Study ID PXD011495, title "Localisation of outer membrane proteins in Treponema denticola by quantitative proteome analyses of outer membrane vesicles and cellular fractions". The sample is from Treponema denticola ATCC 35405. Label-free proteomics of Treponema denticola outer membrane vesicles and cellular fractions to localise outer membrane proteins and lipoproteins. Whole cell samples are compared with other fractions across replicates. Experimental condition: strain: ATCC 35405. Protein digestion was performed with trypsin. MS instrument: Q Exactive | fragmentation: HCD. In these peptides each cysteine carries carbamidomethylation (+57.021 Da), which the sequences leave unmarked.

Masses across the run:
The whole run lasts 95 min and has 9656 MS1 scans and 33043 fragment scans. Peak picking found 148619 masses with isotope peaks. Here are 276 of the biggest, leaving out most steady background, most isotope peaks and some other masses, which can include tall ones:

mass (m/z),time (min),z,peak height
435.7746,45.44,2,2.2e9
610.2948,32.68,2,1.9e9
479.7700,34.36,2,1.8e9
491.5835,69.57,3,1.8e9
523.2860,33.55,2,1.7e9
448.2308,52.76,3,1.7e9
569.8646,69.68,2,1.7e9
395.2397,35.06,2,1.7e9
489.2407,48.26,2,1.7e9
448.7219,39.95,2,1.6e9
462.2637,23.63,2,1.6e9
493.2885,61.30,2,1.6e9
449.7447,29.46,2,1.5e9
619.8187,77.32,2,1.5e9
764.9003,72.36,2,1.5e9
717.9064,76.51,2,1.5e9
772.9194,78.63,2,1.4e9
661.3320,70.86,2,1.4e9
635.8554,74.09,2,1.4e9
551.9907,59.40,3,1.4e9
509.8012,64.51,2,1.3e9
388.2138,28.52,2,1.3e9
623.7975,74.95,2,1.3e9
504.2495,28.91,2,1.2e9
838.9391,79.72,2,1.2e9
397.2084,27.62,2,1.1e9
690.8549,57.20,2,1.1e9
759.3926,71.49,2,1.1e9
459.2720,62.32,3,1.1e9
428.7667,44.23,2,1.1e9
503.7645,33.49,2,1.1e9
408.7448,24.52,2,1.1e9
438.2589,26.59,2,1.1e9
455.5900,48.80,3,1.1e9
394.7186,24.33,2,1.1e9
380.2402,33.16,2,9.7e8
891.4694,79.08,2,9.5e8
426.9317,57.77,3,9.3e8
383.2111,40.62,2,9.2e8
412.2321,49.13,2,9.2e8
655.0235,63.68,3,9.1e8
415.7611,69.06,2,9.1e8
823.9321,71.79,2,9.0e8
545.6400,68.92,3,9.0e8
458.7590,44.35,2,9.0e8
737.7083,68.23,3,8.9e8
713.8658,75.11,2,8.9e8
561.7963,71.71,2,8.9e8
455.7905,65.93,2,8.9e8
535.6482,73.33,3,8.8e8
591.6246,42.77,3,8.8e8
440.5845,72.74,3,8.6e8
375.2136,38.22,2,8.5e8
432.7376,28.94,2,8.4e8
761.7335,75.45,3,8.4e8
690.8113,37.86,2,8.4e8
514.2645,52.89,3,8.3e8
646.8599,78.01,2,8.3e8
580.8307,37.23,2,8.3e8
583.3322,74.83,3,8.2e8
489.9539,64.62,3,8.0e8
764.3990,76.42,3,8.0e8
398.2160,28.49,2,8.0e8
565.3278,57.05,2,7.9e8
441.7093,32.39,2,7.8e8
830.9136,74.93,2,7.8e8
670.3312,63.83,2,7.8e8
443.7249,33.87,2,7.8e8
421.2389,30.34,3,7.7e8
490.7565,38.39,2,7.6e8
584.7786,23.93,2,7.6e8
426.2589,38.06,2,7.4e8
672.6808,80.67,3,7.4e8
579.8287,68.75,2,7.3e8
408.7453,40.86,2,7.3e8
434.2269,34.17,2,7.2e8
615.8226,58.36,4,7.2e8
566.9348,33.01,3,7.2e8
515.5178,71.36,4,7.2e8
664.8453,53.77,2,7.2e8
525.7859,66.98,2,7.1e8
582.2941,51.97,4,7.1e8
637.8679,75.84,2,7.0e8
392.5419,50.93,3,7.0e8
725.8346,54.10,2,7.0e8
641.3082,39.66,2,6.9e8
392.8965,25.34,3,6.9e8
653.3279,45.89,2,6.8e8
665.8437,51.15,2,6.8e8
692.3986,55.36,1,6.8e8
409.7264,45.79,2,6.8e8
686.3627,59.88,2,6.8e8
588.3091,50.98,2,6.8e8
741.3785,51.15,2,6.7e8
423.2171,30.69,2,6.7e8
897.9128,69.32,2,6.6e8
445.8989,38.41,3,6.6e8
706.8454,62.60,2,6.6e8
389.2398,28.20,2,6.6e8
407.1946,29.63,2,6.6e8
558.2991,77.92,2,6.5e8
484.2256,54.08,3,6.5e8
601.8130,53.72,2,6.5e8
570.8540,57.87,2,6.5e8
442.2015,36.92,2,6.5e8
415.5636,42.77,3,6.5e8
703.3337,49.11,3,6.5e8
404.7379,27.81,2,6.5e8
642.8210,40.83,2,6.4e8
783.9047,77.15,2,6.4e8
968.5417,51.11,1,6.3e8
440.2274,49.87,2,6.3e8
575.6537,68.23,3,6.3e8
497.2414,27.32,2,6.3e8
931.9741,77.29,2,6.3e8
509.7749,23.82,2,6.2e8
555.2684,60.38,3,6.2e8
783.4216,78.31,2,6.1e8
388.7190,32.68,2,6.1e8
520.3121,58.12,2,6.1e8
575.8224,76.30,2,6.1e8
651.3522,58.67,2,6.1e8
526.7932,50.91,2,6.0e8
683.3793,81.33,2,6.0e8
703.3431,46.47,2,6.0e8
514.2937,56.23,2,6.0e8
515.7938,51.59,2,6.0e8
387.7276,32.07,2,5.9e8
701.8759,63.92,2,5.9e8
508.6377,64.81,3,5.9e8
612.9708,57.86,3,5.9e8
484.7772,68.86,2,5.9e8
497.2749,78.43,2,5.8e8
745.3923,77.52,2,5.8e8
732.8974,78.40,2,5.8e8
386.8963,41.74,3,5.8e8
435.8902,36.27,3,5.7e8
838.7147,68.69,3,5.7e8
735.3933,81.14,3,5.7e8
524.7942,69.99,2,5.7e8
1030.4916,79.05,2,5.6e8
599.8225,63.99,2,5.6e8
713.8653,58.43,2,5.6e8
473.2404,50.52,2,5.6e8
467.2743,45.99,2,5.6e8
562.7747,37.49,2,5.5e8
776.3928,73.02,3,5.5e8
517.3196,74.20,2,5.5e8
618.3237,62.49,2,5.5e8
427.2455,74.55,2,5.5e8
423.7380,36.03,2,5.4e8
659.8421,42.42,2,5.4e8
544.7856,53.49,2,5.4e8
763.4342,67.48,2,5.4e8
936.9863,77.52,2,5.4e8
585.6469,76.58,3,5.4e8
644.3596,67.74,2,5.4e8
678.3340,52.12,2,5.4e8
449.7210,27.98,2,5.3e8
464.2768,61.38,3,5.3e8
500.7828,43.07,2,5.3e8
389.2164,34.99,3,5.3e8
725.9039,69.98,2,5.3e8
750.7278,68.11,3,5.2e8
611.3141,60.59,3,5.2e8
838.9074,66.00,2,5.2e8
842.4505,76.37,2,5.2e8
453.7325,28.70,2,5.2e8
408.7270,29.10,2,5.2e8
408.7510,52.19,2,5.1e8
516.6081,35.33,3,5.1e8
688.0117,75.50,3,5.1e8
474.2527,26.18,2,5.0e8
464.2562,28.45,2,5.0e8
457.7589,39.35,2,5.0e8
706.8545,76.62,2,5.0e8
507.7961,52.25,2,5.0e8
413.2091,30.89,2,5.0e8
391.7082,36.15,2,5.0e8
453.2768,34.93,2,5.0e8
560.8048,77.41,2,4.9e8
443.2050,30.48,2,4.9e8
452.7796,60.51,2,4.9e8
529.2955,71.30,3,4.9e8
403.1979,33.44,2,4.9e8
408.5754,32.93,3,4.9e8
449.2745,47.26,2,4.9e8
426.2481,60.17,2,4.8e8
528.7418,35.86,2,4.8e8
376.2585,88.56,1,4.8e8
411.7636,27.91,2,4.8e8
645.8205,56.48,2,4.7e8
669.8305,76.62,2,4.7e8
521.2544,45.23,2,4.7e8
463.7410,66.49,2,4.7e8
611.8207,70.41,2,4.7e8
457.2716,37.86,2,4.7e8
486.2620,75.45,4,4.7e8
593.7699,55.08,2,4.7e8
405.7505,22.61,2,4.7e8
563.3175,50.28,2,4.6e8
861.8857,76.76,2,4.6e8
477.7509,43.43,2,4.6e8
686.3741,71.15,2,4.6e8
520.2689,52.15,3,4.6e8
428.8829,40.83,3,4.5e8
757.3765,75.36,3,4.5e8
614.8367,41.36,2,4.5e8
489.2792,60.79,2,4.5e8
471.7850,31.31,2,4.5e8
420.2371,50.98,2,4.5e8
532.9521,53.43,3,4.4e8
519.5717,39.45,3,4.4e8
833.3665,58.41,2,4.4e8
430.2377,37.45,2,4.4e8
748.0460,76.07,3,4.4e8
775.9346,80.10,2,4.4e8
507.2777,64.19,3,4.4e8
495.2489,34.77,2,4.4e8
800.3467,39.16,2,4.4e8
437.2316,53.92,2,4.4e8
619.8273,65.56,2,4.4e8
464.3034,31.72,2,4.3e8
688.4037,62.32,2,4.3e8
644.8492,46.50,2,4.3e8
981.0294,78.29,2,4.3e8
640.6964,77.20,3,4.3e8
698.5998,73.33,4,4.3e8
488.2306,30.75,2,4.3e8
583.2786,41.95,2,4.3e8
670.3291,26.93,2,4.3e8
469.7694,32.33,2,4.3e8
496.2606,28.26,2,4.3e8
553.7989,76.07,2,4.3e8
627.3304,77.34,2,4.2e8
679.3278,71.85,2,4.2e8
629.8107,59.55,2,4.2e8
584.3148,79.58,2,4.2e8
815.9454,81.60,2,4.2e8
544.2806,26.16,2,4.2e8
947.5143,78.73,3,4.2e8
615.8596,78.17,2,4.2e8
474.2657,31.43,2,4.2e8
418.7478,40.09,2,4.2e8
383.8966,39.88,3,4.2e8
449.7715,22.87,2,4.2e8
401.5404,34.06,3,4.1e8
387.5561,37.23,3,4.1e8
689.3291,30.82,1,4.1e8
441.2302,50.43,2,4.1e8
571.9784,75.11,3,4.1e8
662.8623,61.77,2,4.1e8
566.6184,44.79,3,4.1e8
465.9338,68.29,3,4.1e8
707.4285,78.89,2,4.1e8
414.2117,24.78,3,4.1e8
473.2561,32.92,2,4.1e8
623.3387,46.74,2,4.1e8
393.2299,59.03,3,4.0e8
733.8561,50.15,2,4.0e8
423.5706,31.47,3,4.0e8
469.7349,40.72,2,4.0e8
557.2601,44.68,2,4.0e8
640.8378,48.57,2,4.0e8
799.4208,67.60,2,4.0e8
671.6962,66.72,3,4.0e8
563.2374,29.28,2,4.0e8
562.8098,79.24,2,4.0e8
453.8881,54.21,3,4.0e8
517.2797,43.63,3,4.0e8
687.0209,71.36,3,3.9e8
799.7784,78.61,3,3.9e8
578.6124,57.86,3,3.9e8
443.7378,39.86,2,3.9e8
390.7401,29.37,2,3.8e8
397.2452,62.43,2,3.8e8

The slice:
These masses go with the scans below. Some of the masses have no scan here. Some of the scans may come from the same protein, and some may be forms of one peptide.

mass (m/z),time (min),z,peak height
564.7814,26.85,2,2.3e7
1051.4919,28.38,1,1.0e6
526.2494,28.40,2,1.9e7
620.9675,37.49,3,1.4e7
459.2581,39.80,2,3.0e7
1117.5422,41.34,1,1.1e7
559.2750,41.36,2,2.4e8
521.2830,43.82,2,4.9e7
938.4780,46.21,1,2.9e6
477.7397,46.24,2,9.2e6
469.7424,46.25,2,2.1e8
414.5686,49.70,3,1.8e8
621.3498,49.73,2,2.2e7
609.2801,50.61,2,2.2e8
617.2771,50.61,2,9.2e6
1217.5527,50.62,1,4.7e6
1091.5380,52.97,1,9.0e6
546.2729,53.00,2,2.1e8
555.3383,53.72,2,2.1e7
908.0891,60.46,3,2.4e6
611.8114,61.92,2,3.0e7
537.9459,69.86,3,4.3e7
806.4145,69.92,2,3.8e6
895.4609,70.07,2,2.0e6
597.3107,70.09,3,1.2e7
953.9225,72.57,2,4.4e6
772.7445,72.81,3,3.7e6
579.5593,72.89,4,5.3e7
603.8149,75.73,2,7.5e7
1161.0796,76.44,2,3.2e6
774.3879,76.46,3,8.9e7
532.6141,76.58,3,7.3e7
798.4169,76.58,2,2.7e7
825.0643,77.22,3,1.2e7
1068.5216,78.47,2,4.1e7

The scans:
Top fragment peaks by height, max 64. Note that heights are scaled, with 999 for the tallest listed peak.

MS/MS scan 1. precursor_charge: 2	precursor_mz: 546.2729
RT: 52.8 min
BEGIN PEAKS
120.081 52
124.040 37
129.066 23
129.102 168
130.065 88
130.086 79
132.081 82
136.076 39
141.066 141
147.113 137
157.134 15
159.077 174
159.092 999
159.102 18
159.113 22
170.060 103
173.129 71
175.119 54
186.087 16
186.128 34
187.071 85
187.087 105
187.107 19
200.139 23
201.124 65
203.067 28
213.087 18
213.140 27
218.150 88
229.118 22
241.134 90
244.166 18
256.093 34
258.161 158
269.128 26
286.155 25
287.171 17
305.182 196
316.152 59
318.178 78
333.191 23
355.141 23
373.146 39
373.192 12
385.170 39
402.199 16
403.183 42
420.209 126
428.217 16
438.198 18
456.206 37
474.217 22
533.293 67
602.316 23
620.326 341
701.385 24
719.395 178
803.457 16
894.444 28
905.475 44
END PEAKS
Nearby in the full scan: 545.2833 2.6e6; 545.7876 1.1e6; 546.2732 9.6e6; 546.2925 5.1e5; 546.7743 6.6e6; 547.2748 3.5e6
Interpreted peaks:
mz,ion
129.102,y1-H2O+
130.086,y1-NH3+
147.113,y1+
159.077,a2+
159.092,immonium W
159.113,VS-CO internal
187.071,b2+
187.107,VS internal
200.139,y2-H2O+
201.124,y2-NH3+
203.067,DS internal
218.150,y2+
229.118,LD internal
258.161,WV-CO internal
286.155,WV internal
287.171,y3-H2O+
305.182,y3+
316.152,SLD internal
355.141,b3-H2O+
402.199,y4-H2O+
403.183,y4-NH3+
420.209,y4+
533.293,y5+
602.316,y6-H2O+
620.326,y6+
701.385,y7-H2O+
719.395,y7+
905.475,y8+
Best match: GEWVSLDSAK
Confidence: 0.99
From: Hemin-binding protein B (hbpB, Q73L11)

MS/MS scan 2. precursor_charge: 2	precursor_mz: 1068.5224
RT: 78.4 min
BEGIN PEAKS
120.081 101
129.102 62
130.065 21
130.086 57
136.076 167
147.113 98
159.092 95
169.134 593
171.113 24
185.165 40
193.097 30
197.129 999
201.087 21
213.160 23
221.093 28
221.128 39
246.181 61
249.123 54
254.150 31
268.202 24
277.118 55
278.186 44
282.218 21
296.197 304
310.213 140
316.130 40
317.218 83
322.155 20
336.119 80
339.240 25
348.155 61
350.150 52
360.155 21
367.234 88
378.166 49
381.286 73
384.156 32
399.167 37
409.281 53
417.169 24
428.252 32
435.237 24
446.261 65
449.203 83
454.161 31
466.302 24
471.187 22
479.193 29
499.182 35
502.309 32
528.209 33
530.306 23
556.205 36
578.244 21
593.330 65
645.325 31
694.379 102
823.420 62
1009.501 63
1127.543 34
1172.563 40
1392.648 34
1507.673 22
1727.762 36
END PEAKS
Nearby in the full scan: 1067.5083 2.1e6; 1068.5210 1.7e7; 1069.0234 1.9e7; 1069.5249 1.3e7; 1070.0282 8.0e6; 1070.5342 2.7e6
Interpreted peaks:
mz,ion
120.081,immonium F
129.102,y1-H2O+
130.086,y1-NH3+
136.076,immonium Y
147.113,y1+
159.092,immonium W
169.134,a2+
171.113,IG internal
185.165,VI-CO internal
193.097,GY-CO internal
197.129,b2+
201.087,EA internal
213.160,VI internal
221.093,GY internal
221.128,TF-CO internal
246.181,y2+
249.123,TF internal
268.202,a3+
277.118,FE internal
278.186,b3-H2O+
296.197,b3+
310.213,PVI internal
316.130,WE internal
317.218,y3+
322.155,YW-CO internal
336.119,GYD internal
348.155,FEA internal
350.150,YW internal
360.155,ETF-H2O internal
367.234,PVIG internal
378.166,ETF internal
381.286,a4+
384.156,GYY internal
409.281,b4+
428.252,y4-H2O+
446.261,y4+
449.203,IGYD internal
466.302,b5+
479.193,YWE internal
499.182,YDGY internal
593.330,y5+
645.325,PVIGYD internal
694.379,y6+
823.420,y7+
1009.501,y8+
1127.543,b10+
1172.563,y9+
1392.648,y11+
1507.673,y12+
1727.762,y14+
Best match: VPVIGYDGYYWETFEAVK
Confidence: 0.99
From: Hemin-binding protein B (hbpB, Q73L11)

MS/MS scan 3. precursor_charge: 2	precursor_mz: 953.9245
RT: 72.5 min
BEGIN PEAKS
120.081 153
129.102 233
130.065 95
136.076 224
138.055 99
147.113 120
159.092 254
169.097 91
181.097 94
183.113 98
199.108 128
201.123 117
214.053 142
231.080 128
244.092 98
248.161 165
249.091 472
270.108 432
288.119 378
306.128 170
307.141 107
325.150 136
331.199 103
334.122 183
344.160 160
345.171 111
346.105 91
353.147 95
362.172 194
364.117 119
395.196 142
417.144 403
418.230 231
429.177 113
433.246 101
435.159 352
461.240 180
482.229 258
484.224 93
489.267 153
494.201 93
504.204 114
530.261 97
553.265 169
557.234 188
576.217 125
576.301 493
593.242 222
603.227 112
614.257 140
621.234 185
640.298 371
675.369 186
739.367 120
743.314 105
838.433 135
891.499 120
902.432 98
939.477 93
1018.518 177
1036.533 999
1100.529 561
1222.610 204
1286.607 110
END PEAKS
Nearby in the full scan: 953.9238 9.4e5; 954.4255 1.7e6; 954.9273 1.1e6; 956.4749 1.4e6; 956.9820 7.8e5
Interpreted peaks:
mz,ion
129.102,y1-H2O+
136.076,immonium Y
147.113,y1+
159.092,immonium W
248.161,y2+
270.108,b3-H2O+
288.119,b3+
331.199,y3-CH4SO+
344.160,PTY-H2O internal
346.105,DTM[+15.9949]-H2O internal
362.172,PTY internal
364.117,DTM[+15.9949] internal
395.196,y3+
417.144,b4-H2O+
418.230,y4-CH4SO+
435.159,b4+
461.240,PTYV internal
482.229,y4+
489.267,y5-CH4SO+
553.265,y5+
557.234,b5-CH4SO+
576.301,y6-CH4SO+
593.242,a5+
603.227,b5-H2O+
621.234,b5+
640.298,y6+
675.369,y7-CH4SO+
739.367,y7+
743.314,b6-CH4SO+
838.433,y8-CH4SO+
902.432,y8+
939.477,y9-CH4SO+
1036.533,y10-CH4SO+
1100.529,y10+
1222.610,y11-CH4SO+
1286.607,y11+
Best match: ADTM[+15.9949]WWPTYVSASM[+15.9949]TK
Confidence: 0.99
From: Hemin-binding protein B (hbpB, Q73L11)

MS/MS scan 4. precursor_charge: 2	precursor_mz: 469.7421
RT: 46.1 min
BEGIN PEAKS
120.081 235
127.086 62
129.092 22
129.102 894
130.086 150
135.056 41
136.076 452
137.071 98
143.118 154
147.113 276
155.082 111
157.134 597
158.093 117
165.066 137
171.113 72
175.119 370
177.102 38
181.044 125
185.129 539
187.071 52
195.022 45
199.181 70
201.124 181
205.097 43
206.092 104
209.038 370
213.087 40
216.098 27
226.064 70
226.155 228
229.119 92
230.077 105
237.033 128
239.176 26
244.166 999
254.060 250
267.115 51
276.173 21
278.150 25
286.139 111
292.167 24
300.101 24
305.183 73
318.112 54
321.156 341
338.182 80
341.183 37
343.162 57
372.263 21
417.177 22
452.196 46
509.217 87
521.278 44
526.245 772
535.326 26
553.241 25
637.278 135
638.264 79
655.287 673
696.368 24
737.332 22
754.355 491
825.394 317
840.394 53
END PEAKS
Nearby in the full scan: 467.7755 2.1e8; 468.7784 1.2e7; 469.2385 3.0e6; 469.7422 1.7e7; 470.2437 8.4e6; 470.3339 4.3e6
Interpreted peaks:
mz,ion
136.076,immonium Y
143.118,AV-CO internal
157.134,a2+
158.093,y1-NH3+
171.113,AV internal
175.119,y1+
185.129,b2+
187.071,EG internal
201.124,VE-CO internal
229.119,VE internal
286.139,VEG internal
300.101,EGM-H2O internal
318.112,EGM internal
321.156,y2-NH3+
338.182,y2+
452.196,y3-NH3+
509.217,y4-NH3+
526.245,y4+
637.278,y5-H2O+
638.264,y5-NH3+
655.287,y5+
737.332,y6-NH3+
754.355,y6+
825.394,y7+
Best match: LAVEGMYR
Confidence: 0.99
From: Hemin-binding protein B (hbpB, Q73L11)

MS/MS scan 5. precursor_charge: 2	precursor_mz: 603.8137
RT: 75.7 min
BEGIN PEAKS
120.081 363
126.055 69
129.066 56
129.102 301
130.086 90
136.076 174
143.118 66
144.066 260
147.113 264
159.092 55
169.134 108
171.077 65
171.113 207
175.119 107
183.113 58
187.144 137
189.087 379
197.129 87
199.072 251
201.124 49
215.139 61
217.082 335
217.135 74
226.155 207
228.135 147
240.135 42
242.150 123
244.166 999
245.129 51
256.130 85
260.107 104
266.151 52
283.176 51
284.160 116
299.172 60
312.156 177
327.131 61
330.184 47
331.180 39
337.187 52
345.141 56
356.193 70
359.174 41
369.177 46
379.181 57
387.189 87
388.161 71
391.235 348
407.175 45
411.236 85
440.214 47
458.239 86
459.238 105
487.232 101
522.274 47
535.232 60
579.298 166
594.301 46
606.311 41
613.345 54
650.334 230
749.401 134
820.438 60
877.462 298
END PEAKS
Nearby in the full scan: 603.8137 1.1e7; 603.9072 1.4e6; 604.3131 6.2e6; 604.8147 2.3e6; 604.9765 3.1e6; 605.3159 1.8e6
Interpreted peaks:
mz,ion
120.081,immonium F
129.066,GA internal
129.102,y1-H2O+
130.086,y1-NH3+
143.118,IG-CO internal
147.113,y1+
171.113,IG internal
187.144,TI-CO internal
189.087,a2+
197.129,TI-H2O internal
199.072,b2-H2O+
215.139,TI internal
217.082,b2+
217.135,FP-CO internal
226.155,y2-H2O+
228.135,GAV internal
242.150,IGA internal
244.166,y2+
245.129,FP internal
260.107,AGM internal
299.172,GAVA internal
312.156,b3-H2O+
359.174,VAGM internal
369.177,b4-H2O+
387.189,b4+
391.235,y3+
407.175,AGMF internal
440.214,b5-H2O+
522.274,y4+
579.298,y5+
650.334,y6+
749.401,y7+
820.438,y8+
877.462,y9+
Best match: DTIGAVAGMFPK
Confidence: 0.99
From: Hemin-binding protein B (hbpB, Q73L11)

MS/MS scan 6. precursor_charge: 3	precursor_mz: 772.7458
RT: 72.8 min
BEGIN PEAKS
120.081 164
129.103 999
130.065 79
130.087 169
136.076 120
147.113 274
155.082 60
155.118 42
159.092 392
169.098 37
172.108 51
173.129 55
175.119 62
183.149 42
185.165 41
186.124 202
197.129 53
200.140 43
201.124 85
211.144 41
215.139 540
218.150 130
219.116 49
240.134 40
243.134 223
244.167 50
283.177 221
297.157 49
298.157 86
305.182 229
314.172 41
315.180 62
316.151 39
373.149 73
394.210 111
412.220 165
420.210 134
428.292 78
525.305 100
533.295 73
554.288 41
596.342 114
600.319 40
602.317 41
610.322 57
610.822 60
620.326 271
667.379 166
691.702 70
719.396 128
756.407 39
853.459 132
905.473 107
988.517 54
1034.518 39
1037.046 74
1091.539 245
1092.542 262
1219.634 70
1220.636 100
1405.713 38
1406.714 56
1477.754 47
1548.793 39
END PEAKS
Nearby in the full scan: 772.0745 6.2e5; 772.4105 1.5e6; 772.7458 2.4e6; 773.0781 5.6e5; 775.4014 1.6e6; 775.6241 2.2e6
Interpreted peaks:
mz,ion
129.103,y1-H2O+
130.087,y1-NH3+
147.113,y1+
155.082,PG internal
159.092,immonium W
186.124,GK internal
200.140,y2-H2O+
201.124,y2-NH3+
215.139,a2+
218.150,y2+
243.134,b2+
283.177,PGK internal
305.182,y3+
314.172,ELA internal
315.180,WK internal
316.151,SLD internal
373.149,GEW internal
412.220,EPGK internal
420.210,y4+
525.305,b5+
533.295,y5+
596.342,PGKELA internal
602.317,y6-H2O+
610.322,y11++
610.822,y11++ isotope
620.326,y6+
719.396,y7+
905.473,y8+
1034.518,y9+
1091.539,y10+
1092.542,y10+ isotope
1219.634,y11+
1220.636,y11+ isotope
1405.713,y12+
1406.714,y12+ isotope
Best match: IEPGKELAAWKGEWVSLDSAK at M+2
Confidence: 0.99
From: Hemin-binding protein B (hbpB, Q73L11)

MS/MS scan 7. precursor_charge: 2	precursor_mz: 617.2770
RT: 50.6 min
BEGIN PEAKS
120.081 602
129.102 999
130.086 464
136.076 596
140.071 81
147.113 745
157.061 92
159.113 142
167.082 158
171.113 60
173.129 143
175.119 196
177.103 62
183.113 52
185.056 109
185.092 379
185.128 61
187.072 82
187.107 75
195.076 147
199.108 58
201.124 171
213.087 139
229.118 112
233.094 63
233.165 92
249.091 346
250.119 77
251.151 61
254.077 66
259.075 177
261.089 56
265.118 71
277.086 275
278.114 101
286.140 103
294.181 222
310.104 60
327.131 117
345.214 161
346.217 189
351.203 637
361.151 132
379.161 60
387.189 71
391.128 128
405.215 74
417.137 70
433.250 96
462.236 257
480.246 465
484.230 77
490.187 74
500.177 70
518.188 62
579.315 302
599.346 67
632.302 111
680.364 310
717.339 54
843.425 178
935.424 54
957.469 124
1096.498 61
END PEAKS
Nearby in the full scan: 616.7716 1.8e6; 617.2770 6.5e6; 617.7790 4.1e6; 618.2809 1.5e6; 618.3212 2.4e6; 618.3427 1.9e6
Interpreted peaks:
mz,ion
120.081,immonium F
129.102,y1-H2O+
130.086,y1-NH3+
136.076,immonium Y
147.113,y1+
173.129,TV-CO internal
183.113,TV-H2O internal
187.072,EG internal
201.124,TV internal
213.087,b2-CH4SO+
229.118,VE internal
249.091,a2+
250.119,NY-CO internal
259.075,b2-H2O+
265.118,YT internal
277.086,b2+
278.114,NY internal
286.140,VEG internal
294.181,y2+
327.131,b3-CH4SO+
351.203,y3+
361.151,NYT-H2O internal
379.161,NYT internal
387.189,TVEG internal
391.128,b3+
462.236,y4-H2O+
480.246,y4+
579.315,y5+
680.364,y6+
843.425,y7+
957.469,y8+
Best match: M[+15.9949]ENYTVEGFK
Confidence: 0.99
From: Hemin-binding protein B (hbpB, Q73L11)

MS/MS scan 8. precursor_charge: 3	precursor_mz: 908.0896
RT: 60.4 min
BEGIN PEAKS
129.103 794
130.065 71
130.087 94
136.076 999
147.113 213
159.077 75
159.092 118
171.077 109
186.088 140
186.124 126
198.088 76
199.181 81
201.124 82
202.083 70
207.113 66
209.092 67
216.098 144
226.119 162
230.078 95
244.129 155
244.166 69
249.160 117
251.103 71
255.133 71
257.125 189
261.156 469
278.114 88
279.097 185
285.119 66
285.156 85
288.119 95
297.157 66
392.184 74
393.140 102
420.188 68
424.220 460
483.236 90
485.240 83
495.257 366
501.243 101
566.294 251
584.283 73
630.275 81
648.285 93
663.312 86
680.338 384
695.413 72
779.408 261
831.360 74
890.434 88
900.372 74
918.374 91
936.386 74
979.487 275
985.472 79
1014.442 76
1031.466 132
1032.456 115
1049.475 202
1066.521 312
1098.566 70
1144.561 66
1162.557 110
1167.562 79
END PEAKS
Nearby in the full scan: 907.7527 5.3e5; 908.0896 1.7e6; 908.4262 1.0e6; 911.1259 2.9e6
Interpreted peaks:
mz,ion
129.103,y1-H2O+
130.087,y1-NH3+
136.076,immonium Y
147.113,y1+
159.077,a2+
159.092,immonium W
186.088,NA internal
186.124,GK internal
198.088,NT-H2O internal
201.124,SL internal
202.083,NS internal
216.098,NT internal
230.078,DN internal
244.129,y2-NH3+
251.103,YD-CO internal
257.125,NAA internal
261.156,y2+
278.114,YN internal
279.097,YD internal
285.156,VNA internal
288.119,SAE internal
297.157,b3-H2O+
392.184,IYD internal
393.140,YDN internal
420.188,NAAY internal
424.220,y3+
483.236,b4-H2O+
495.257,y4+
501.243,b4+
566.294,y5+
584.283,y11++
630.275,b5-H2O+
648.285,b5+
663.312,b11++
680.338,y6+
779.408,y7+
890.434,y8-H2O+
918.374,b8-H2O+
936.386,b8+
979.487,y9+
985.472,b9-CH4SO+
1031.466,b9-H2O+
1032.456,b9-NH3+
1049.475,b9+
1066.521,y10+
1098.566,b10-CH4SO+
1162.557,b10+
1167.562,y11+
Best match: EGKWM[+15.9949]NSSLIYDNTSAEVNAAYNK at M+1
Confidence: 0.98
From: Hemin-binding protein B (hbpB, Q73L11)

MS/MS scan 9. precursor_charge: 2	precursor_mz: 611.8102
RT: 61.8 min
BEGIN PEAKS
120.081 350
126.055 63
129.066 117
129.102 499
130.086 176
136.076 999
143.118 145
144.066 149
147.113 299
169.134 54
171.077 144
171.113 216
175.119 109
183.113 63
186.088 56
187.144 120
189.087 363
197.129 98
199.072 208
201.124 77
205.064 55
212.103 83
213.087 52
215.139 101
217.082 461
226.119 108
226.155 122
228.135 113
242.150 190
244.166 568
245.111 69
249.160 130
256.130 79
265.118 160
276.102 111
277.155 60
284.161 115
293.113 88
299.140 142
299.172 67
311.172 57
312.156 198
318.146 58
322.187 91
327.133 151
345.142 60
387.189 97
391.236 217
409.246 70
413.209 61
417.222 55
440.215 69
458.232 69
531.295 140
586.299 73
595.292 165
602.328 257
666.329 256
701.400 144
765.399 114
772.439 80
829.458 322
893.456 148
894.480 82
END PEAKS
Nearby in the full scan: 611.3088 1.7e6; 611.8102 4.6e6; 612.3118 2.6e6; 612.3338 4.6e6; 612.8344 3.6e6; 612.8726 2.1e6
Relative to scan 5, this peptide measures about 15.99 Da heavier. The peaks in common include that scan's b2+, b4+, y1+, y2+ and y3+. Moved by the same mass: that scan's y5+ to 595.292, y6+ to 666.329, y7+ to 765.399, y9+ to 893.456.
Interpreted peaks:
mz,ion
120.081,immonium F
129.102,y1-H2O+
130.086,y1-NH3+
147.113,y1+
189.087,a2+
199.072,b2-H2O+
217.082,b2+
226.155,y2-H2O+
228.135,GAV internal
242.150,IGA internal
244.166,y2+
276.102,AGM[+15.9949] internal
299.172,GAVA internal
312.156,b3-H2O+
387.189,b4+
391.236,y3+
440.215,b5-H2O+
531.295,y5-CH4SO+
595.292,y5+
602.328,y6-CH4SO+
666.329,y6+
701.400,y7-CH4SO+
765.399,y7+
772.439,y8-CH4SO+
829.458,y9-CH4SO+
893.456,y9+
Best match: DTIGAVAGM[+15.9949]FPK
Confidence: 0.99
From: Hemin-binding protein B (hbpB, Q73L11)

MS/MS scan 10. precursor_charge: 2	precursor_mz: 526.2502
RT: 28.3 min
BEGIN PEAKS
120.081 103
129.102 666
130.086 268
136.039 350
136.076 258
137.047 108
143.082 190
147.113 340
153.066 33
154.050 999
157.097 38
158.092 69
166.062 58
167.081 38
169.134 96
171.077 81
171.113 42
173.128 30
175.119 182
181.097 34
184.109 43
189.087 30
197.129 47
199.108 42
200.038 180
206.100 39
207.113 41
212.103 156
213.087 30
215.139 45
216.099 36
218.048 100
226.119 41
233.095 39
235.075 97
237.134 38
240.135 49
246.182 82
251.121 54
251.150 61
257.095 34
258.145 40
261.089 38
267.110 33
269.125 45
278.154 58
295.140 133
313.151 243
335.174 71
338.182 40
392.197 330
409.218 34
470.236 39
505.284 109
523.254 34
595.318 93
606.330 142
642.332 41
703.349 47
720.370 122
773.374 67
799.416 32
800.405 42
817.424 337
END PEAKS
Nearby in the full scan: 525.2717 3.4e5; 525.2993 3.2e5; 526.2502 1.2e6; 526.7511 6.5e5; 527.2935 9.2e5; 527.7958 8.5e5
Interpreted peaks:
mz,ion
129.102,y1-H2O+
130.086,y1-NH3+
147.113,y1+
171.077,b2-CH4SO+
235.075,b2+
278.154,y2+
295.140,PNT-H2O internal
313.151,PNT internal
335.174,y3+
392.197,y4+
409.218,y8++
505.284,y5+
606.330,y6+
703.349,y7-NH3+
720.370,y7+
799.416,y8-H2O+
800.405,y8-NH3+
817.424,y8+
Best match: SM[+15.9949]PNTIGGMK
Confidence: 0.99
From: Hemin-binding protein B (hbpB, Q73L11)

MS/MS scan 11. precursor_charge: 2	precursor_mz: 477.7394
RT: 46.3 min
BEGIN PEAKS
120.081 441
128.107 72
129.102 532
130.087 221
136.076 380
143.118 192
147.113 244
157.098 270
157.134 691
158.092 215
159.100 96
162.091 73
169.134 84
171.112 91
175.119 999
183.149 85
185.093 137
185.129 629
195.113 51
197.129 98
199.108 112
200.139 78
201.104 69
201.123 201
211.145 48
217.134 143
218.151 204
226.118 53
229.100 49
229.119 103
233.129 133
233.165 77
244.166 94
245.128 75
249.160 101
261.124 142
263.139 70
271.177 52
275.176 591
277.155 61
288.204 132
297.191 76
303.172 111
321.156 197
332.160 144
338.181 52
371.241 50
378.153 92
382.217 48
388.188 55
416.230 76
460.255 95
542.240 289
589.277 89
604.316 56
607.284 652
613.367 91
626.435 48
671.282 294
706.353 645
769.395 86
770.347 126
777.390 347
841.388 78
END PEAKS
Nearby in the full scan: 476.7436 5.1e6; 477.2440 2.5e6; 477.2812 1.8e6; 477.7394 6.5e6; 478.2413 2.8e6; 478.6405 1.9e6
Compared with scan 4, the neutral mass is about 15.99 Da heavier. The peaks in common include that scan's b2+, y1+ and y2+. Moved by the same mass: scan 4's y4+ to 542.240, y5+ to 671.282, y6+ to 770.347, y7+ to 841.388.
Interpreted peaks:
mz,ion
136.076,immonium Y
157.134,a2+
158.092,y1-NH3+
175.119,y1+
185.129,b2+
321.156,y2-NH3+
338.181,y2+
542.240,y4+
607.284,y5-CH4SO+
671.282,y5+
706.353,y6-CH4SO+
770.347,y6+
777.390,y7-CH4SO+
841.388,y7+
Best match: LAVEGM[+15.9949]YR
Confidence: 0.99
From: Hemin-binding protein B (hbpB, Q73L11)

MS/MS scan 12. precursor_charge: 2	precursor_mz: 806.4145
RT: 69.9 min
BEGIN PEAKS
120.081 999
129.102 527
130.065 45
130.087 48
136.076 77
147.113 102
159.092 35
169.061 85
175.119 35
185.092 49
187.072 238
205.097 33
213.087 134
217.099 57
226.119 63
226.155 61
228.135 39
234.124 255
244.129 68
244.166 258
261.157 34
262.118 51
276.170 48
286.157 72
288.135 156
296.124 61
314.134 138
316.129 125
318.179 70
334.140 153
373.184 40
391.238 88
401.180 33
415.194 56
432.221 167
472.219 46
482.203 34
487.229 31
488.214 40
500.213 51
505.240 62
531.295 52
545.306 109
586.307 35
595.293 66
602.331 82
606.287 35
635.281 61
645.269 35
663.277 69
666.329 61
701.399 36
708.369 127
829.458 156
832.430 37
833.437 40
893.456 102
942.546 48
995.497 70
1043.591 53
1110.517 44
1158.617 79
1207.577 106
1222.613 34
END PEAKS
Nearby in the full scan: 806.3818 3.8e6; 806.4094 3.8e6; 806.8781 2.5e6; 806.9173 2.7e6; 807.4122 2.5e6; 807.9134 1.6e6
Compared with scan 9, the neutral mass is about 389.21 Da heavier. The peaks in common include scan 9's y1+, y2+, y3+, y5+, y6+ and y9+. Moved by the same mass: scan 9's b2+ to 606.287 (b5+ here).
Interpreted peaks:
mz,ion
120.081,immonium F
129.102,y1-H2O+
130.087,y1-NH3+
147.113,y1+
226.155,y2-H2O+
228.135,GAV internal
234.124,a2+
244.166,y2+
262.118,b2+
373.184,b3-NH3+
391.238,y3+
487.229,b4-H2O+
488.214,b4-NH3+
505.240,b4+
531.295,y5-CH4SO+
595.293,y5+
602.331,y6-CH4SO+
606.287,b5+
666.329,y6+
701.399,y7-CH4SO+
829.458,y9-CH4SO+
893.456,y9+
942.546,y10-CH4SO+
1043.591,y11-CH4SO+
1158.617,y12-CH4SO+
1222.613,y12+
Best match: NFKDTIGAVAGM[+15.9949]FPK
Confidence: 0.99
From: Hemin-binding protein B (hbpB, Q73L11)
Probably mixed in: EGFAPDTWYINGNK [z=2] - b2+ 187.072, y2+ 261.157, y3+ 318.179, b3+ 334.140, y4+ 432.221, y5+ 545.306, y6+ 708.369, y8+ 995.497, y9+ 1110.517, y10+ 1207.577

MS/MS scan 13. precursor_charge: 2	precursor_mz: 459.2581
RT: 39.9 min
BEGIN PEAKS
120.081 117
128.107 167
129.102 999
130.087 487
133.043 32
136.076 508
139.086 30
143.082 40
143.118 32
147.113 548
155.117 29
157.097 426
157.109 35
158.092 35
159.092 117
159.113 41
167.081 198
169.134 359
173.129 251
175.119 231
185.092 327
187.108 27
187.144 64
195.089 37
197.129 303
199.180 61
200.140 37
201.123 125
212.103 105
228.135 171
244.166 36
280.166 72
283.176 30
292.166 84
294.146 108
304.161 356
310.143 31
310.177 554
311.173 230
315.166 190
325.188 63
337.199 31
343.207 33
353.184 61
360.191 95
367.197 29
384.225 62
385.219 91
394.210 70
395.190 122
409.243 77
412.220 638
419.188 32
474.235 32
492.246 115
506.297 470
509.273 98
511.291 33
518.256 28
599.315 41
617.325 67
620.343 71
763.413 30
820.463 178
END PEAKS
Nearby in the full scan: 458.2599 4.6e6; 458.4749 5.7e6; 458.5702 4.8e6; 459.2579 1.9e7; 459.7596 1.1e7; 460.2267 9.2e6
Interpreted peaks:
mz,ion
129.102,y1-H2O+
130.087,y1-NH3+
136.076,immonium Y
147.113,y1+
157.097,a2+
167.081,b2-H2O+
169.134,PV-CO internal
173.129,SL-CO internal
185.092,b2+
197.129,PV internal
200.140,LN-CO internal
201.123,SL internal
212.103,NP internal
228.135,LN internal
280.166,b3-H2O+
292.166,y2-H2O+
310.177,y2+
311.173,NPV internal
315.166,SLN internal
325.188,LNP internal
360.191,PVY internal
384.225,a4+
394.210,b4-H2O+
395.190,b4-NH3+
409.243,y3+
412.220,b4+
474.235,NPVY internal
492.246,b5-NH3+
506.297,y4+
509.273,b5+
620.343,y5+
820.463,y7+
Best match: PSLNPVYK
Confidence: 0.99
From: Hemin-binding protein B (hbpB, Q73L11)

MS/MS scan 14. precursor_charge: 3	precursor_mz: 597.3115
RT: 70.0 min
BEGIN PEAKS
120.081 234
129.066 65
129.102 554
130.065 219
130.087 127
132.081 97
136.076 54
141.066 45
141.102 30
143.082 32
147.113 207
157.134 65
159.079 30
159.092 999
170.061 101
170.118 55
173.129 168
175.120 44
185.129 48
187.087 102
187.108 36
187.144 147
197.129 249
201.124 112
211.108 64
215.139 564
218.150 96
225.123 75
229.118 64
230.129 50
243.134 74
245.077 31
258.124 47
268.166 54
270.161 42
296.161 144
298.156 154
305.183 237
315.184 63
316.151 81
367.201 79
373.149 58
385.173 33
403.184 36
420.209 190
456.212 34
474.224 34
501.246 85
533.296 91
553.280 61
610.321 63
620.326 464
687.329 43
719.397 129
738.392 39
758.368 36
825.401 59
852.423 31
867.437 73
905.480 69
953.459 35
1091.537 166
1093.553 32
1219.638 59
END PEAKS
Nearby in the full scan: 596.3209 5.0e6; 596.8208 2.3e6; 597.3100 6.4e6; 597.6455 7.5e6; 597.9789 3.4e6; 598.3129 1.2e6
Compared with scan 1, the neutral mass is about 698.38 Da heavier. Shared peaks include that scan's y1+, y2+, y3+, y4+, y5+, y6+, y7+ and y8+.
Interpreted peaks:
mz,ion
129.102,y1-H2O+
130.087,y1-NH3+
143.082,AA internal
147.113,y1+
157.134,LA-CO internal
159.092,immonium W
185.129,LA internal
187.108,VS internal
201.124,y2-NH3+
215.139,a2+
218.150,y2+
225.123,b2-H2O+
229.118,LD internal
230.129,AW-CO internal
243.134,b2+
258.124,AW internal
296.161,b3-H2O+
305.183,y3+
315.184,WK internal
316.151,SLD internal
367.201,b4-H2O+
373.149,GEW internal
403.184,y4-NH3+
420.209,y4+
501.246,WKGE internal
533.296,y5+
553.280,b5-H2O+
610.321,y11++
620.326,y6+
719.397,y7+
738.392,b7-H2O+
867.437,b8-H2O+
905.480,y8+
1091.537,y10+
1219.638,y11+
Best match: ELAAWKGEWVSLDSAK
Confidence: 0.99
From: Hemin-binding protein B (hbpB, Q73L11)

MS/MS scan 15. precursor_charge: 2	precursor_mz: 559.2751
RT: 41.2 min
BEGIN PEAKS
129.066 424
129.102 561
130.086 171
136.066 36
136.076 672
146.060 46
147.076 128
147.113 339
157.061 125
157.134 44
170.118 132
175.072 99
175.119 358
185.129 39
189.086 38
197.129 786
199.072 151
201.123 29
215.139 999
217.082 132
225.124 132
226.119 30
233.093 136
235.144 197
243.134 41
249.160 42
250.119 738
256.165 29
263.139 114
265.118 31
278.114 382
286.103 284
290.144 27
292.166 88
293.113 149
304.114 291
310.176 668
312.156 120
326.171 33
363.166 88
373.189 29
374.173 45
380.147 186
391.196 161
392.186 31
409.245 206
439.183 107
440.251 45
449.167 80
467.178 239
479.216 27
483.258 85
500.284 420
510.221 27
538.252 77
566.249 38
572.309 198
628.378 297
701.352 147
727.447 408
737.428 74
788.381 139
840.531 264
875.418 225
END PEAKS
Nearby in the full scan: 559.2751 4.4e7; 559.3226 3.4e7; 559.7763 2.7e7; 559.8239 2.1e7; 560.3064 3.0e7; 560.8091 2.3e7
Interpreted peaks:
mz,ion
129.102,y1-H2O+
130.086,y1-NH3+
136.076,immonium Y
147.113,y1+
215.139,a2+
225.124,b2-H2O+
243.134,b2+
286.103,SSE-H2O internal
292.166,y2-H2O+
304.114,SSE internal
310.176,y2+
312.156,b3-H2O+
380.147,SEY internal
409.245,y3+
467.178,SSEY internal
479.216,SEYV internal
572.309,y4+
701.352,y5+
788.381,y6+
875.418,y7+
Best match: EISSEYVYK
Confidence: 0.99
From: Hemin-binding protein B (hbpB, Q73L11)

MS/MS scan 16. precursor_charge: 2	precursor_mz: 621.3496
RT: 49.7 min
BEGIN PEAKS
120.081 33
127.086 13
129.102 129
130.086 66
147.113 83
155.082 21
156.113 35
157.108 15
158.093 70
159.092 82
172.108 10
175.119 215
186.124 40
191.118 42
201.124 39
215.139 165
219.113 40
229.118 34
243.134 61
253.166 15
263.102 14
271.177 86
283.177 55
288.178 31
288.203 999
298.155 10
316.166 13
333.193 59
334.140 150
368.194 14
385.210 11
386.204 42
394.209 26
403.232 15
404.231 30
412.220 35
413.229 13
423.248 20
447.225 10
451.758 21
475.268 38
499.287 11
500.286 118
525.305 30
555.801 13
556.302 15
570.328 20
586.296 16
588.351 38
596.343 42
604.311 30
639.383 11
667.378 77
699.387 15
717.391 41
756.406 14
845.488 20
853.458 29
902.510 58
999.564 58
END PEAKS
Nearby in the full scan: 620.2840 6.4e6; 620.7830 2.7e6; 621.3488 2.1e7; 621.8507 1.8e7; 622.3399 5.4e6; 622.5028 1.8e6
Interpreted peaks:
mz,ion
129.102,y1-H2O+
130.086,y1-NH3+
147.113,y1+
159.092,immonium W
215.139,a2+
243.134,b2+
283.177,PGK internal
316.166,y2-NH3+
333.193,y2+
385.210,ELAA internal
404.231,y3+
412.220,EPGK internal
423.248,y7++
451.758,y8++
475.268,y4+
500.286,y9++
525.305,b5+
555.801,y10-H2O++
556.302,y10-H2O++ isotope
588.351,y5+
596.343,PGKELA internal
699.387,y6-H2O+
717.391,y6+
845.488,y7+
902.510,y8+
999.564,y9+
Best match: IEPGKELAAWK
Confidence: 0.99
From: Hemin-binding protein B (hbpB, Q73L11)

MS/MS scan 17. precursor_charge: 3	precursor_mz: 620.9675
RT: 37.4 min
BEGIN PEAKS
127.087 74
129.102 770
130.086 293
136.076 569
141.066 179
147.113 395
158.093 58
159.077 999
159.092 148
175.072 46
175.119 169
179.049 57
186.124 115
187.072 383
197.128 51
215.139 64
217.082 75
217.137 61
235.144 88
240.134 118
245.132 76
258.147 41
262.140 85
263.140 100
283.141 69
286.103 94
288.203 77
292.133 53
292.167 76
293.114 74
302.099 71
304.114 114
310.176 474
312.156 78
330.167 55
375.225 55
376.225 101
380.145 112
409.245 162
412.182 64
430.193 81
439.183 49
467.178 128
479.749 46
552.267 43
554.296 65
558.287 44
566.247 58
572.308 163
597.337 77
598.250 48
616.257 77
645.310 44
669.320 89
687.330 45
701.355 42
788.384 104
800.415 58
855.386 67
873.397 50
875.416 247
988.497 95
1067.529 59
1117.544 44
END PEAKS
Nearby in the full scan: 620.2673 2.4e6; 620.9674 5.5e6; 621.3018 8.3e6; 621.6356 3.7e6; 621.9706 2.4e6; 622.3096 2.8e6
Relative to scan 15, this peptide measures about 743.35 Da heavier. Recurring here: scan 15's y1+, y2+, y3+, y4+, y5+, y6+ and y7+.
Interpreted peaks:
mz,ion
129.102,y1-H2O+
130.086,y1-NH3+
136.076,immonium Y
147.113,y1+
159.077,a2+
175.072,SS internal
186.124,GK internal
187.072,b2+
217.082,SE internal
235.144,YV-CO internal
240.134,KE-H2O internal
258.147,KE internal
263.140,YV internal
286.103,SSE-H2O internal
292.167,y2-H2O+
293.114,EY internal
302.099,b3+
304.114,SSE internal
310.176,y2+
312.156,EIS-H2O internal
330.167,EIS internal
380.145,SEY internal
409.245,y3+
430.193,DGKE internal
467.178,SSEY internal
554.296,y4-H2O+
572.308,y4+
598.250,b6-H2O+
616.257,b6+
701.355,y5+
788.384,y6+
855.386,b8-H2O+
873.397,b8+
875.416,y7+
988.497,y8+
1117.544,y9+
Best match: DADGKEKEISSEYVYK
Confidence: 0.99
From: Hemin-binding protein B (hbpB, Q73L11)

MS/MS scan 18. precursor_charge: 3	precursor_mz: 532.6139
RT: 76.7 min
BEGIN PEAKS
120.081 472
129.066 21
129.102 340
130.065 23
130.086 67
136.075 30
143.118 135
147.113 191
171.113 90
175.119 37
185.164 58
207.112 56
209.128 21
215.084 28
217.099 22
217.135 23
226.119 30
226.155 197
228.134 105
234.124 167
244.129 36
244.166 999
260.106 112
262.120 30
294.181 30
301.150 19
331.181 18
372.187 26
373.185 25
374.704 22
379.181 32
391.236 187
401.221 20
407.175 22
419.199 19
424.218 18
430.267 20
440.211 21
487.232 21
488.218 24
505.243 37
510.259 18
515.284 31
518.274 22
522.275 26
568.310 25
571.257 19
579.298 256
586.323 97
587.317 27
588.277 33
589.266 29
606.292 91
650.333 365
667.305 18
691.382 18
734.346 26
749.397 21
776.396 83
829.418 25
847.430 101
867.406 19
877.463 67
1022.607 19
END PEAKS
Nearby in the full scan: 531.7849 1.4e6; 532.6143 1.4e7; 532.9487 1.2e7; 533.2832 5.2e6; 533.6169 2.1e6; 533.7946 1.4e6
Against scan 12, this peptide measures about 15.99 Da lighter. Shared peaks include that scan's b2+, b4+, b5+, y1+, y2+ and y3+. Moved by the same mass: that scan's y5+ to 579.298, y6+ to 650.333, y9+ to 877.463.
Interpreted peaks:
mz,ion
120.081,immonium F
129.066,GA internal
129.102,y1-H2O+
130.086,y1-NH3+
143.118,IG-CO internal
147.113,y1+
171.113,IG internal
226.155,y2-H2O+
228.134,GAV internal
234.124,a2+
244.129,KD internal
244.166,y2+
260.106,AGM internal
262.120,b2+
373.185,b3-NH3+
391.236,y3+
407.175,AGMF internal
424.218,b8++
487.232,b4-H2O+
488.218,b4-NH3+
505.243,b4+
522.275,y4+
579.298,y5+
588.277,b5-H2O+
589.266,b5-NH3+
606.292,b5+
650.333,y6+
749.397,y7+
776.396,b7+
829.418,b8-H2O+
847.430,b8+
877.463,y9+
Best match: NFKDTIGAVAGMFPK
Confidence: 0.99
From: Hemin-binding protein B (hbpB, Q73L11)

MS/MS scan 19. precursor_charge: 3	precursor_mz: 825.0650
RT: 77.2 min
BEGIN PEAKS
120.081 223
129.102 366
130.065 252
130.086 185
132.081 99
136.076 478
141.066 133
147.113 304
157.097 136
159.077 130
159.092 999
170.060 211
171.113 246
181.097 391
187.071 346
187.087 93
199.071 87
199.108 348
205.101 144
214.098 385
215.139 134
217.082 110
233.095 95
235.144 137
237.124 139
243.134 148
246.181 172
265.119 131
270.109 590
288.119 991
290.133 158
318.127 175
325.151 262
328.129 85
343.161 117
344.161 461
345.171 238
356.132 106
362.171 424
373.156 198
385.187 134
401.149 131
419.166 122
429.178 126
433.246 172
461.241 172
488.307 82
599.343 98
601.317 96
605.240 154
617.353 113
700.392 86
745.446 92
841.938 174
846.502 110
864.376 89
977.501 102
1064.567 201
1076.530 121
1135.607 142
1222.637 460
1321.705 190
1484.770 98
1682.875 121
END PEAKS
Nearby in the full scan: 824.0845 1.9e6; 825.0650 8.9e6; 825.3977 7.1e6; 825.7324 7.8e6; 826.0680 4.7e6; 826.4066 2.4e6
Interpreted peaks:
mz,ion
129.102,y1-H2O+
130.086,y1-NH3+
136.076,immonium Y
147.113,y1+
159.077,a2+
159.092,immonium W
171.113,PT-CO internal
181.097,PT-H2O internal
187.071,b2+
199.071,DT-H2O internal
199.108,PT internal
205.101,TM-CO internal
215.139,EL-CO internal
217.082,DT internal
233.095,TM internal
237.124,TY-CO internal
243.134,EL internal
246.181,y2+
265.119,TY internal
270.109,b3-H2O+
288.119,b3+
290.133,MW-CO internal
318.127,MW internal
344.161,PTY-H2O internal
362.171,PTY internal
385.187,WPT internal
401.149,b4-H2O+
461.241,PTYV internal
488.307,y4+
599.343,y5-H2O+
605.240,b5+
617.353,y5+
745.446,y6+
841.938,y15++
846.502,y7+
1064.567,y9+
1135.607,y10+
1222.637,y11+
1321.705,y12+
1484.770,y13+
1682.875,y15+
Best match: ADTMWWPTYVSASMTKEELVK
Confidence: 0.99
From: Hemin-binding protein B (hbpB, Q73L11)

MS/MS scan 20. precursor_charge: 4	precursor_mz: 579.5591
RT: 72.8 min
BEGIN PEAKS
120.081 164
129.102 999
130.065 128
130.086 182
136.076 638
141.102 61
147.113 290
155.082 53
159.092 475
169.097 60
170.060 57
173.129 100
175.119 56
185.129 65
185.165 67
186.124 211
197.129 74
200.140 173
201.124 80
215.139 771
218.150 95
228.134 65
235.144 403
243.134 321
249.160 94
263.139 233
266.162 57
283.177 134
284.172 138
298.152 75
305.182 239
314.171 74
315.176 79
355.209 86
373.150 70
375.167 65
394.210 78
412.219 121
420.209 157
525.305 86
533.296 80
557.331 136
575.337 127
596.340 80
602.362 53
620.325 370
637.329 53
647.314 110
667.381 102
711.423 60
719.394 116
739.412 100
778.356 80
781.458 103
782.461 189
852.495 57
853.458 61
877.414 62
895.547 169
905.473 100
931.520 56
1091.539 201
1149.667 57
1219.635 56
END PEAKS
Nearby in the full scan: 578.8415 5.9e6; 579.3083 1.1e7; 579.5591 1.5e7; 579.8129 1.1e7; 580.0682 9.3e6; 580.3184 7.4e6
Interpreted peaks:
mz,ion
129.102,y1-H2O+
130.086,y1-NH3+
147.113,y1+
159.092,immonium W
200.140,y2-H2O+
201.124,y2-NH3+
215.139,a2+
218.150,y2+
243.134,b2+
283.177,PGK internal
305.182,y3+
314.171,ELA internal
373.150,GEW internal
412.219,EPGK internal
420.209,y4+
525.305,b5+
533.296,y5+
596.340,PGKELA internal
620.325,y6+
719.394,y7+
905.473,y8+
1091.539,y10+
1219.635,y11+
Best match: IEPGKELAAWKGEWVSLDSAK at M+1
Confidence: 0.99
From: Hemin-binding protein B (hbpB, Q73L11)

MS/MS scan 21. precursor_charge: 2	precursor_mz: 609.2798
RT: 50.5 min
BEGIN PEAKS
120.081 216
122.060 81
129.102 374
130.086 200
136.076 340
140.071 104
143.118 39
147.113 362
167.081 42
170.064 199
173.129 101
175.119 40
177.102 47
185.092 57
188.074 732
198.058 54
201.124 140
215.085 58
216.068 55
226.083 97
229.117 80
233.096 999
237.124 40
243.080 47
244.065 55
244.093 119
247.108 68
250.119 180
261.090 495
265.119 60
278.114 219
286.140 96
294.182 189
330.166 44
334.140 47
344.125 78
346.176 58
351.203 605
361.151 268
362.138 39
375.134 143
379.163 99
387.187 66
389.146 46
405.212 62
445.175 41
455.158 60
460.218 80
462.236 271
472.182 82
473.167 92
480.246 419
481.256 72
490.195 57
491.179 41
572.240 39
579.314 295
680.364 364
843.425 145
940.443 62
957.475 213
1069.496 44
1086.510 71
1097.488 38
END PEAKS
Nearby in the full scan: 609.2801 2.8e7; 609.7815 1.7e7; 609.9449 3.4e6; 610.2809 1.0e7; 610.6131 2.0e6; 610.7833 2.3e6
Against scan 7, the neutral mass is about 15.99 Da lighter. Recurring here: scan 7's y1+, y2+, y3+, y4+, y5+, y6+, y7+ and y8+. Shifted by that mass: that scan's b2+ to 261.090, b3+ to 375.134.
Interpreted peaks:
mz,ion
120.081,immonium F
129.102,y1-H2O+
130.086,y1-NH3+
136.076,immonium Y
147.113,y1+
173.129,TV-CO internal
201.124,TV internal
226.083,EN-H2O internal
229.117,VE internal
233.096,a2+
237.124,YT-CO internal
243.080,b2-H2O+
244.093,EN internal
247.108,YT-H2O internal
250.119,NY-CO internal
261.090,b2+
265.119,YT internal
278.114,NY internal
286.140,VEG internal
294.182,y2+
330.166,TVE internal
334.140,EGF internal
351.203,y3+
361.151,NYT-H2O internal
375.134,b3+
379.163,NYT internal
387.187,TVEG internal
462.236,y4-H2O+
480.246,y4+
579.314,y5+
680.364,y6+
843.425,y7+
940.443,y8-NH3+
957.475,y8+
1086.510,y9+
Best match: MENYTVEGFK
Confidence: 0.99
From: Hemin-binding protein B (hbpB, Q73L11)

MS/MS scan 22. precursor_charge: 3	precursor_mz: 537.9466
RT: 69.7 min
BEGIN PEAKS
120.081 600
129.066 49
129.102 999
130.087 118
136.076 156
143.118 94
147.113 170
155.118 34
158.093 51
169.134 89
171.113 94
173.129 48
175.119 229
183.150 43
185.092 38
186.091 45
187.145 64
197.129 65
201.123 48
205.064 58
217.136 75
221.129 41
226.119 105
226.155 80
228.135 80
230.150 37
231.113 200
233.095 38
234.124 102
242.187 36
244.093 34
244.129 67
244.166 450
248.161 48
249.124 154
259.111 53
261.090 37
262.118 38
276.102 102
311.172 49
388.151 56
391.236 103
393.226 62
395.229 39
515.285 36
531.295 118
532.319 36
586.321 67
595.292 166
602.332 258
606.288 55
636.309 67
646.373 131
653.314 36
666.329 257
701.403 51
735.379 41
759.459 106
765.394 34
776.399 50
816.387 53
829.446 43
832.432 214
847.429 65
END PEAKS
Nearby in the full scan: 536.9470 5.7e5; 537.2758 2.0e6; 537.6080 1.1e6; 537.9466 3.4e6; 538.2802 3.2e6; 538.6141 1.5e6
Same neutral mass as scan 12, in a different charge state and at about the same time. Recurring here: scan 12's b2+, b5+, y1+, y2+, y3+, y5+ and y6+.
Interpreted peaks:
mz,ion
120.081,immonium F
129.102,y1-H2O+
130.087,y1-NH3+
147.113,y1+
226.155,y2-H2O+
228.135,GAV internal
234.124,a2+
244.166,y2+
262.118,b2+
276.102,AGM[+15.9949] internal
391.236,y3+
531.295,y5-CH4SO+
595.292,y5+
602.332,y6-CH4SO+
606.288,b5+
666.329,y6+
701.403,y7-CH4SO+
765.394,y7+
776.399,b7+
847.429,b8+
Best match: NFKDTIGAVAGM[+15.9949]FPK
Confidence: 0.99
From: Hemin-binding protein B (hbpB, Q73L11)

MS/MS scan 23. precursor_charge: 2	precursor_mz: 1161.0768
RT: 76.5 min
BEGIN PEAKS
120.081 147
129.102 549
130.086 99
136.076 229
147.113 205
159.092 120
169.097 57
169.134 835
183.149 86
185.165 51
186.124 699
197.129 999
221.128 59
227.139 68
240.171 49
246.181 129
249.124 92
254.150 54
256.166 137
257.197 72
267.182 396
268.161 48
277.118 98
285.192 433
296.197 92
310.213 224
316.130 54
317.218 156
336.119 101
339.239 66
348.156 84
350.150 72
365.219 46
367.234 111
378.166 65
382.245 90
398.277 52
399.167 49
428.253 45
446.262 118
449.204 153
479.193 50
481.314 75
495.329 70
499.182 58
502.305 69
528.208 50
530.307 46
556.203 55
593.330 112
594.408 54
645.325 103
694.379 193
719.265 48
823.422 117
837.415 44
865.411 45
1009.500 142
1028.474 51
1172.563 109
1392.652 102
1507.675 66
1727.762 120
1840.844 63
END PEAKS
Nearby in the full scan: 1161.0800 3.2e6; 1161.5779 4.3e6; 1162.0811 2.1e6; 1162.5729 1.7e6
Compared with scan 2, this peptide measures about 185.11 Da heavier. Shared peaks include scan 2's y5+, y6+, y7+, y8+, y9+, y11+, y12+ and y14+. Shifted by that mass: scan 2's b2+ to 382.245 (b4+ here), b3+ to 481.314 (b5+ here).
Interpreted peaks:
mz,ion
120.081,immonium F
129.102,y1-H2O+
130.086,y1-NH3+
136.076,immonium Y
147.113,y1+
159.092,immonium W
169.097,b2-NH3+
169.134,VP-CO internal
186.124,b2+
197.129,VP internal
221.128,TF-CO internal
246.181,y2+
249.124,TF internal
257.197,a3+
267.182,b3-H2O+
277.118,FE internal
285.192,b3+
296.197,VPV internal
310.213,PVI internal
316.130,WE internal
317.218,y3+
336.119,GYD internal
348.156,FEA internal
350.150,YW internal
365.219,b4-NH3+
367.234,PVIG internal
378.166,ETF internal
382.245,b4+
428.253,y4-H2O+
446.262,y4+
449.204,IGYD internal
479.193,YWE internal
481.314,b5+
499.182,YDGY internal
593.330,y5+
645.325,PVIGYD internal
694.379,y6+
823.422,y7+
1009.500,y8+
1172.563,y9+
1392.652,y11+
1507.675,y12+
1727.762,y14+
1840.844,y15+
Best match: GKVPVIGYDGYYWETFEAVK
Confidence: 0.99
From: Hemin-binding protein B (hbpB, Q73L11)

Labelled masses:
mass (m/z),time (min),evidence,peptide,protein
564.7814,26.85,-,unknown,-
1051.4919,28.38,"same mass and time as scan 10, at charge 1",SM[+15.9949]PNTIGGMK,hbpB
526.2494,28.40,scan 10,SM[+15.9949]PNTIGGMK,hbpB
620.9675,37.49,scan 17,DADGKEKEISSEYVYK,hbpB
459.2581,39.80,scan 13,PSLNPVYK,hbpB
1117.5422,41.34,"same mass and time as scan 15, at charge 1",EISSEYVYK,hbpB
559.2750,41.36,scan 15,EISSEYVYK,hbpB
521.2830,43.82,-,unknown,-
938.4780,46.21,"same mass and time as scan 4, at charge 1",LAVEGMYR,hbpB
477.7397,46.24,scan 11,LAVEGM[+15.9949]YR,hbpB
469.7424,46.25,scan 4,LAVEGMYR,hbpB
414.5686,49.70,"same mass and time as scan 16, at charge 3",IEPGKELAAWK,hbpB
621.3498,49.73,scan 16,IEPGKELAAWK,hbpB
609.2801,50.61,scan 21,MENYTVEGFK,hbpB
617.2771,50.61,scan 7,M[+15.9949]ENYTVEGFK,hbpB
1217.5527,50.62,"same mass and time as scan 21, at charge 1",MENYTVEGFK,hbpB
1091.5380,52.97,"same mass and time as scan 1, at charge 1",GEWVSLDSAK,hbpB
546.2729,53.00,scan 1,GEWVSLDSAK,hbpB
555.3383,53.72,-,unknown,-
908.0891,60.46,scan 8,EGKWM[+15.9949]NSSLIYDNTSAEVNAAYNK at M+1,hbpB
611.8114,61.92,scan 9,DTIGAVAGM[+15.9949]FPK,hbpB
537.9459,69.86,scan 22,NFKDTIGAVAGM[+15.9949]FPK,hbpB
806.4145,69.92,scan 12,NFKDTIGAVAGM[+15.9949]FPK,hbpB
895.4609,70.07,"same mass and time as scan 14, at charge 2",ELAAWKGEWVSLDSAK,hbpB
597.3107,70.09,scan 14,ELAAWKGEWVSLDSAK,hbpB
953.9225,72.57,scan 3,ADTM[+15.9949]WWPTYVSASM[+15.9949]TK,hbpB
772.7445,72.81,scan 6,IEPGKELAAWKGEWVSLDSAK at M+2,hbpB
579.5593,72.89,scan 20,IEPGKELAAWKGEWVSLDSAK at M+1,hbpB
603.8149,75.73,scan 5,DTIGAVAGMFPK,hbpB
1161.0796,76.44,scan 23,GKVPVIGYDGYYWETFEAVK,hbpB
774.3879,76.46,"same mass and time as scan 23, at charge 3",GKVPVIGYDGYYWETFEAVK,hbpB
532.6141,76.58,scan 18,NFKDTIGAVAGMFPK,hbpB
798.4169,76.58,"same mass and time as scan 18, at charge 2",NFKDTIGAVAGMFPK,hbpB
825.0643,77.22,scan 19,ADTMWWPTYVSASMTKEELVK,hbpB
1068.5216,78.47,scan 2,VPVIGYDGYYWETFEAVK,hbpB

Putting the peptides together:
- Scans 1, 2, 3, 4, 5, 6, 7, 8, 9, 10, 11, 12, 13, 14, 15, 16, 17, 18, 19, 20, 21, 22 and 23: 17 peptides of Hemin-binding protein B (hbpB, Q73L11). These scans cover residues 26-56, 59-66, 72-89, 109-144, 186-221 and 230-253 of its 403 residues.